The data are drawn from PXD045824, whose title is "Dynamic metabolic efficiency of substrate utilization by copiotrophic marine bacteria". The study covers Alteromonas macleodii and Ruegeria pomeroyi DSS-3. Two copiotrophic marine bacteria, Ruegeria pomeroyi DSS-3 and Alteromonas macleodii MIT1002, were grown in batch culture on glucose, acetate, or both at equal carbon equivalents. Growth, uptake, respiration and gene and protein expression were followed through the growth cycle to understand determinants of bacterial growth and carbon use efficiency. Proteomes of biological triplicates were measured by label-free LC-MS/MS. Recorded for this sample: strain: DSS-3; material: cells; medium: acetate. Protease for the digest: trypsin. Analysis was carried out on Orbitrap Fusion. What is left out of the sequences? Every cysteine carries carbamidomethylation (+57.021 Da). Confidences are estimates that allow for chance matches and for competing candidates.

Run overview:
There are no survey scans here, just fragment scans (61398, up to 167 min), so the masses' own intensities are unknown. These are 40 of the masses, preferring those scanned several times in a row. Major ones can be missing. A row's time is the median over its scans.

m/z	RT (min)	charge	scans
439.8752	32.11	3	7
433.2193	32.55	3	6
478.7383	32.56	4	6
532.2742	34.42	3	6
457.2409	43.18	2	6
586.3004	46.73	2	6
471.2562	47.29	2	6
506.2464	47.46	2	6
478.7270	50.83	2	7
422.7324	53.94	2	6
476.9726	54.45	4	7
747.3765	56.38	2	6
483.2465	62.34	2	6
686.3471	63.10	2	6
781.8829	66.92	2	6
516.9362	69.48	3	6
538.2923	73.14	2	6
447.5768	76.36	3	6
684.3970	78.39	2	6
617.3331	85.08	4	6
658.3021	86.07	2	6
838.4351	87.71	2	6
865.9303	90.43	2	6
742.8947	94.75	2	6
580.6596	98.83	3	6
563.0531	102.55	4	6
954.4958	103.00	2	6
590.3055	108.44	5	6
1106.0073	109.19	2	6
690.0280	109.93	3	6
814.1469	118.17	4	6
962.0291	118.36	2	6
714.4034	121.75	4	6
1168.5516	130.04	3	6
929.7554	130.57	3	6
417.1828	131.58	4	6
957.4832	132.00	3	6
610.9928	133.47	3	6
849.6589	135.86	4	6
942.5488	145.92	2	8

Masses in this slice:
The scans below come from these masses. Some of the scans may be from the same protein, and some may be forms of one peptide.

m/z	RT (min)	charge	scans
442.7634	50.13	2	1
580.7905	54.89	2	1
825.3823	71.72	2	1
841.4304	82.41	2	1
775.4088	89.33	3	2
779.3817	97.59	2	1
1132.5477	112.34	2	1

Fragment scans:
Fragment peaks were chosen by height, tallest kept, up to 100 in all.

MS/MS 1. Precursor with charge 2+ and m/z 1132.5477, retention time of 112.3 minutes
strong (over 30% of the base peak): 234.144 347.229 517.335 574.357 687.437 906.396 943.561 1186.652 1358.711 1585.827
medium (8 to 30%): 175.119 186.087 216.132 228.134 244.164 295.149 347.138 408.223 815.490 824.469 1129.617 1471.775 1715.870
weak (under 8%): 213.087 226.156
Call: YGGSGQENLGDGWGAQLGGIISK
Estimated probability: 99%
Other contenders: -
Protein: Pseudouridine synthase (rluC, Q5LW27)
Identified fragments: 234.144 is y2 +SK; 347.229 is y3 +I; 517.335 is y5 +GI; 574.357 is y6 +G; 687.437 is y7 +L; 815.490 is y8 +Q; 943.561 is y10 +GA; 1129.617 is y11 +W; 1186.652 is y12 +G; 1358.711 is y14 +GD; 1471.775 is y15 +L; 1585.827 is y16 +N; 906.396 is b9; 216.132 is y2-H2O; 347.138 is b4-H2O; 186.087 is int GQ; 228.134 is int NL

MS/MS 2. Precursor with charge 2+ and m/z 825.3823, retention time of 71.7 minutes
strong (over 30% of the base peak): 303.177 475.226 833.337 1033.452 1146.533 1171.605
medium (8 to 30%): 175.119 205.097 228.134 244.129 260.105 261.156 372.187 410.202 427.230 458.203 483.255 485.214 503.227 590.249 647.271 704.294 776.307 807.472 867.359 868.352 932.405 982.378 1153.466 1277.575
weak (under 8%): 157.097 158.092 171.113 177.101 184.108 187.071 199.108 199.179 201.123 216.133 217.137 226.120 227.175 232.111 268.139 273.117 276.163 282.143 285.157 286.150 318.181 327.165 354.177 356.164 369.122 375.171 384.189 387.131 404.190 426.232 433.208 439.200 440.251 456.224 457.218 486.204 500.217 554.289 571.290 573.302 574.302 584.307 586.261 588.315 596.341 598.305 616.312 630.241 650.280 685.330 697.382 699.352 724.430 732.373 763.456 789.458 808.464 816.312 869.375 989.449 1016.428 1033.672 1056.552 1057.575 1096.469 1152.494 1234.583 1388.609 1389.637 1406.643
Call: SGVQMITVGEGDGDQR selected as M+1
Estimated probability: 99%
Other contenders: -
Protein: Pseudouridine synthase (rluC, Q5LW27)
Identified fragments: 175.119 is y1 +R; 303.177 is y2 +Q; 475.226 is y4 +GD; 590.249 is y5 +D; 647.271 is y6 +G; 833.337 is y8 +GE; 932.405 is y9 +V; 1033.452 is y10 +T; 1146.533 is y11 +I; 1277.575 is y12 +M; 244.129 is b3 +SGV; 372.187 is b4 +Q; 503.227 is b5 +M; 616.312 is b6 +I; 158.092 is y1-NH3; 286.150 is y2-NH3; 457.218 is y4-H2O; 458.203 is y4-NH3; 630.241 is y6-NH3; 816.312 is y8-NH3; 1016.428 is y10-NH3; 1388.609 is y13-NH3; 226.120 is b3-H2O; 354.177 is b4-H2O; 485.214 is b5-H2O; 486.204 is b5-NH3; 598.305 is b6-H2O; 699.352 is b7-H2O; 216.133 is a3; 588.315 is a6; 157.097 is int GV; 187.071 is int GE; 201.123 is int TV; 228.134 is int VQ; 232.111 is int QM-CO; 260.105 is int QM; 285.157 is int GVQ

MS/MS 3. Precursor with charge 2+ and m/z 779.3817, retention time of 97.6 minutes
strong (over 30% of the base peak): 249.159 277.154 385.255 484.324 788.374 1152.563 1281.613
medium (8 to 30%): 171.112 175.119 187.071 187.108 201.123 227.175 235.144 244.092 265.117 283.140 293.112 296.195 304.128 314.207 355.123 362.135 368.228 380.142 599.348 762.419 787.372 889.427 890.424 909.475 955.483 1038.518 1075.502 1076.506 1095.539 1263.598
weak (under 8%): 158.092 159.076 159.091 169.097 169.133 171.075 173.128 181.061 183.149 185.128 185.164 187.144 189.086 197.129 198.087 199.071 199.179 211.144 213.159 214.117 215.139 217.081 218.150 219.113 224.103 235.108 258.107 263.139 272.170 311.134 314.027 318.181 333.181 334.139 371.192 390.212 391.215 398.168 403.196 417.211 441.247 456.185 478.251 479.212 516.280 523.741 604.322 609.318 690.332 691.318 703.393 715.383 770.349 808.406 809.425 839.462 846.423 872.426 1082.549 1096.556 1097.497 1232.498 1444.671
Call: LYEGGEFYDVPIR
Estimated probability: 99%
Other contenders: -
Protein: 3-hydroxyanthranilate 3,4-dioxygenase (nbaC, Q5LSJ4)
Identified fragments: 175.119 is y1 +R; 385.255 is y3 +PI; 484.324 is y4 +V; 599.348 is y5 +D; 762.419 is y6 +Y; 909.475 is y7 +F; 1038.518 is y8 +E; 1095.539 is y9 +G; 1152.563 is y10 +G; 1281.613 is y11 +E; 1444.671 is y12 +Y; 277.154 is b2 +LY; 158.092 is y1-NH3; 368.228 is y3-NH3; 1263.598 is y11-H2O; 249.159 is a2; 159.076 is int EG-CO; 169.133 is int VP-CO; 183.149 is int PI-CO; 187.071 is int EG; 197.129 is int VP; 211.144 is int PI; 244.092 is int EGG; 265.117 is int YE-CO; 293.112 is int YE; 334.139 is int GEF

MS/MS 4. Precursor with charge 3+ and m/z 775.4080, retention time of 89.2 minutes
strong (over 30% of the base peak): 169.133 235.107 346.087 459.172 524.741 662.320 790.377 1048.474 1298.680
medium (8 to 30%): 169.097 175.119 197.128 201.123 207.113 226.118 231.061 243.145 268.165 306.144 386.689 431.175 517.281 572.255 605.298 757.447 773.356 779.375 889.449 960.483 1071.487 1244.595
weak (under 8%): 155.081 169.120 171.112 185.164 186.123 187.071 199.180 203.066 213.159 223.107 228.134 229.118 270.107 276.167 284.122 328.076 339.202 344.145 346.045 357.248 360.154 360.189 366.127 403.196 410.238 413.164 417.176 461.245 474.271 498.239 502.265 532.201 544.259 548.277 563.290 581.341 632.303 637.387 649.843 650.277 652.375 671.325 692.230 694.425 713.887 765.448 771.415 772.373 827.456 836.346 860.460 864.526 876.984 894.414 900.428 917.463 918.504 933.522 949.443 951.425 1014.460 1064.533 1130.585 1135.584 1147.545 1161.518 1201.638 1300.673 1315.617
Call: DDDIIVLNKPAGLAVQGGSGQTR
Estimated probability: 99%
Other contenders: -
Protein: Pseudouridine synthase (rluC, Q5LW27)
Identified fragments: 175.119 is y1 +R; 276.167 is y2 +T; 461.245 is y4 +GQ; 548.277 is y5 +S; 605.298 is y6 +G; 662.320 is y7 +G; 790.377 is y8 +Q; 889.449 is y9 +V; 960.483 is y10 +A; 1130.585 is y12 +GL; 1201.638 is y13 +A; 1298.680 is y14 +P; 649.843 is y14^2; 713.887 is y15^2 +K; 827.456 is y17^2 +LN; 876.984 is y18^2 +V; 933.522 is y19^2 +I; 231.061 is b2 +DD; 346.087 is b3 +D; 459.172 is b4 +I; 572.255 is b5 +I; 671.325 is b6 +V; 860.460 is b17^2; 772.373 is y8-H2O; 773.356 is y8-NH3; 386.689 is y8-H2O^2; 328.076 is b3-H2O; 203.066 is a2; 431.175 is a4; 544.259 is a5; 226.118 is int PAG; 339.202 is int PAGL; 344.145 is int DDI; 410.238 is int PAGLA
Likely co-fragmented peptide: AYAPVPGDFDCPIK (2+, m/z 775.37): 235.107 is b2; 306.144 is b3; 357.248 is y3; 403.196 is b4; 502.265 is b5; 517.281 is y4; 632.303 is y5; 779.375 is y6; 951.425 is y8; 1048.474 is y9; 1147.545 is y10; 1244.595 is y11

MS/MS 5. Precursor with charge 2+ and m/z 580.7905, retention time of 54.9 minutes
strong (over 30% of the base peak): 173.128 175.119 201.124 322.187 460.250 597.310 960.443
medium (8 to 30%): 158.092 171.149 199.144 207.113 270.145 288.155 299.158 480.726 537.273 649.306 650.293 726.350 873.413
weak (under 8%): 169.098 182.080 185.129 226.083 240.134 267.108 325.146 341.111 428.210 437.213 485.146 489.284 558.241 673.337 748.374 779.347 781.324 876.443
Call: SLSFEHPSTR
Estimated probability: 99%
Other contenders: -
Protein: Pseudouridine synthase (rluC, Q5LW27)
Identified fragments: 175.119 is y1 +R; 460.250 is y4 +PST; 597.310 is y5 +H; 299.158 is y5^2; 726.350 is y6 +E; 873.413 is y7 +F; 437.213 is y7^2; 960.443 is y8 +S; 480.726 is y8^2; 537.273 is y9^2 +L; 201.124 is b2 +SL; 288.155 is b3 +S; 158.092 is y1-NH3; 428.210 is y7-H2O^2; 270.145 is b3-H2O; 173.128 is a2; 267.108 is int EH

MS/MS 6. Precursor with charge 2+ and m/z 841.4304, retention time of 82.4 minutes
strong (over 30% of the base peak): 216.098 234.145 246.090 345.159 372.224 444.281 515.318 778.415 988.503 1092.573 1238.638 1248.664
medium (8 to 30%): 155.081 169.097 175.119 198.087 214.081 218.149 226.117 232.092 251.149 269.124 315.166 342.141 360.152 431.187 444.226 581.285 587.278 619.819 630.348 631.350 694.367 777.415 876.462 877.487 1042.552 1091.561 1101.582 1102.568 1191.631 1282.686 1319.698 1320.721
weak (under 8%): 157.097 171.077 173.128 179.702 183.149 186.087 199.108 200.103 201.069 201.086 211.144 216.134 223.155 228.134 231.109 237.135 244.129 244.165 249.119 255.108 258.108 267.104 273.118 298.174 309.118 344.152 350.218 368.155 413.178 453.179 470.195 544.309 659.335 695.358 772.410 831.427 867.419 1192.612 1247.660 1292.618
Call: MNVVHLSELDATPGAK
Estimated probability: 99%
Other contenders: -
Protein: Pseudouridine synthase (rluC, Q5LW27)
Identified fragments: 218.149 is y2 +AK; 372.224 is y4 +PG; 544.309 is y6 +AT; 659.335 is y7 +D; 772.410 is y8 +L; 988.503 is y10 +SE; 1101.582 is y11 +L; 1238.638 is y12 +H; 619.819 is y12^2; 246.090 is b2 +MN; 345.159 is b3 +V; 444.226 is b4 +V; 581.285 is b5 +H; 694.367 is b6 +L; 1319.698 is y13-H2O; 1292.618 is b12-H2O; 226.117 is int PGA; 350.218 is int VHL

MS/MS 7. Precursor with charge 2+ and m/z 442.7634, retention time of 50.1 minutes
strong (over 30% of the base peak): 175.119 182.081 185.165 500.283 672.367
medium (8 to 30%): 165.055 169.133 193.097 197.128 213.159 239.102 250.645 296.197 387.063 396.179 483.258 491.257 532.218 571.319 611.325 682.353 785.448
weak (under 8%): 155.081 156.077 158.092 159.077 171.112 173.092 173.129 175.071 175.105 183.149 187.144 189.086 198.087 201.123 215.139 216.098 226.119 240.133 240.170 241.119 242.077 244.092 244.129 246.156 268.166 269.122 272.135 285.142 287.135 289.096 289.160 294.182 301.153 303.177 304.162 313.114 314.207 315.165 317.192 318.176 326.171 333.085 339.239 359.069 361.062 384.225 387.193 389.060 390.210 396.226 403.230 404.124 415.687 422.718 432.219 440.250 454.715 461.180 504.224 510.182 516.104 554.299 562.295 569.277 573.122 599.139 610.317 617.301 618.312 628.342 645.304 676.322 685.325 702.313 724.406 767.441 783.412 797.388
Call: VLTAPVER
Estimated probability: 99%
Other contenders: -
Protein: UPF0758 protein SPO0054 (SPO0054, Q5LWK3)
Identified fragments: 175.119 is y1 +R; 304.162 is y2 +E; 403.230 is y3 +V; 500.283 is y4 +P; 250.645 is y4^2; 571.319 is y5 +A; 672.367 is y6 +T; 785.448 is y7 +L; 213.159 is b2 +VL; 314.207 is b3 +T; 158.092 is y1-NH3; 287.135 is y2-NH3; 483.258 is y4-NH3; 767.441 is y7-H2O; 384.225 is y7-H2O^2; 296.197 is b3-H2O; 185.165 is a2; 155.081 is int TA-H2O; 169.133 is int PV-CO; 173.092 is int TA; 187.144 is int LT-CO; 197.128 is int PV; 215.139 is int LT; 268.166 is int APV; 326.171 is int PVE
Likely co-fragmented peptide: KDGCALGY (2+, m/z 442.20): 182.081 is y1; 239.102 is y2; 244.129 is b2; 301.153 is b3; 461.180 is b4; 532.218 is b5; 645.304 is b6

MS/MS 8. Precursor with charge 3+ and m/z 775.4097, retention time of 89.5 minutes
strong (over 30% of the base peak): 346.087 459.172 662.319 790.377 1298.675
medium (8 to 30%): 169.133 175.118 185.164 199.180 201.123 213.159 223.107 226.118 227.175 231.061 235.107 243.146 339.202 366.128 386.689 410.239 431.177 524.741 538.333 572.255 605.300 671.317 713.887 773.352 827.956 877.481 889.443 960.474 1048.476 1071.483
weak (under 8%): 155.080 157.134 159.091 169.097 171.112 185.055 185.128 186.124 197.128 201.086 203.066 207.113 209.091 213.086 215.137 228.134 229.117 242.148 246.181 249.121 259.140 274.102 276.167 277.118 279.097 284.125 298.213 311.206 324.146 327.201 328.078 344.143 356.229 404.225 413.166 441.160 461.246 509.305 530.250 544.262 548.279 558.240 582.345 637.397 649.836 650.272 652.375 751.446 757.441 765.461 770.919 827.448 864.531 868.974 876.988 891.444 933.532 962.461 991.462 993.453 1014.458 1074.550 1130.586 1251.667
The same precursor as scan 4 and at about the same time. The peaks in common include that scan's y10, y12, y14, y14^2, y15^2, y17^2, y18^2 and y19^2.
Call: DDDIIVLNKPAGLAVQGGSGQTR
Estimated probability: 99%
Other contenders: -
Protein: Pseudouridine synthase (rluC, Q5LW27)
Identified fragments: 175.118 is y1 +R; 276.167 is y2 +T; 404.225 is y3 +Q; 461.246 is y4 +G; 548.279 is y5 +S; 605.300 is y6 +G; 662.319 is y7 +G; 790.377 is y8 +Q; 889.443 is y9 +V; 960.474 is y10 +A; 1130.586 is y12 +GL; 1298.675 is y14 +PA; 649.836 is y14^2; 713.887 is y15^2 +K; 770.919 is y16^2 +N; 827.448 is y17^2 +L; 876.988 is y18^2 +V; 933.532 is y19^2 +I; 231.061 is b2 +DD; 346.087 is b3 +D; 459.172 is b4 +I; 572.255 is b5 +I; 671.317 is b6 +V; 1251.667 is b12; 259.140 is y2-NH3; 773.352 is y8-NH3; 386.689 is y8-H2O^2; 328.078 is b3-H2O; 441.160 is b4-H2O; 203.066 is a2; 431.177 is a4; 544.262 is a5; 157.134 is int LA-CO; 169.097 is int PA; 171.112 is int GL; 185.128 is int LA; 185.164 is int IV-CO; 199.180 is int II-CO; 201.123 is int DI-CO; 213.159 is int IV; 226.118 is int PAG; 227.175 is int II; 228.134 is int LN; 229.117 is int DI; 242.148 is int AGL; 243.146 is int NK; 327.201 is int VLN; 339.202 is int PAGL; 344.143 is int DDI; 356.229 is int LNK; 410.239 is int PAGLA; 509.305 is int PAGLAV; 827.956 is y17^2 M+1

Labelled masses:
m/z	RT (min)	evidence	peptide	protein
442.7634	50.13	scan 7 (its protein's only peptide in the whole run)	VLTAPVER	SPO0054 (rests on one peptide)
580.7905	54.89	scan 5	SLSFEHPSTR	rluC
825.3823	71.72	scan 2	SGVQMITVGEGDGDQR selected as M+1	rluC
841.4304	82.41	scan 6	MNVVHLSELDATPGAK	rluC
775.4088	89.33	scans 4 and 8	DDDIIVLNKPAGLAVQGGSGQTR	rluC
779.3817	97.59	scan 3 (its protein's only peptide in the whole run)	LYEGGEFYDVPIR	nbaC (rests on one peptide)
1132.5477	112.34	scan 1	YGGSGQENLGDGWGAQLGGIISK	rluC

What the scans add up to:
- Scans 1, 2, 4, 5, 6 and 8: 5 peptides of Pseudouridine synthase (rluC, Q5LW27). These scans cover residues 2-17, 97-119, 209-224, 272-294 and 302-311 of its 347 residues.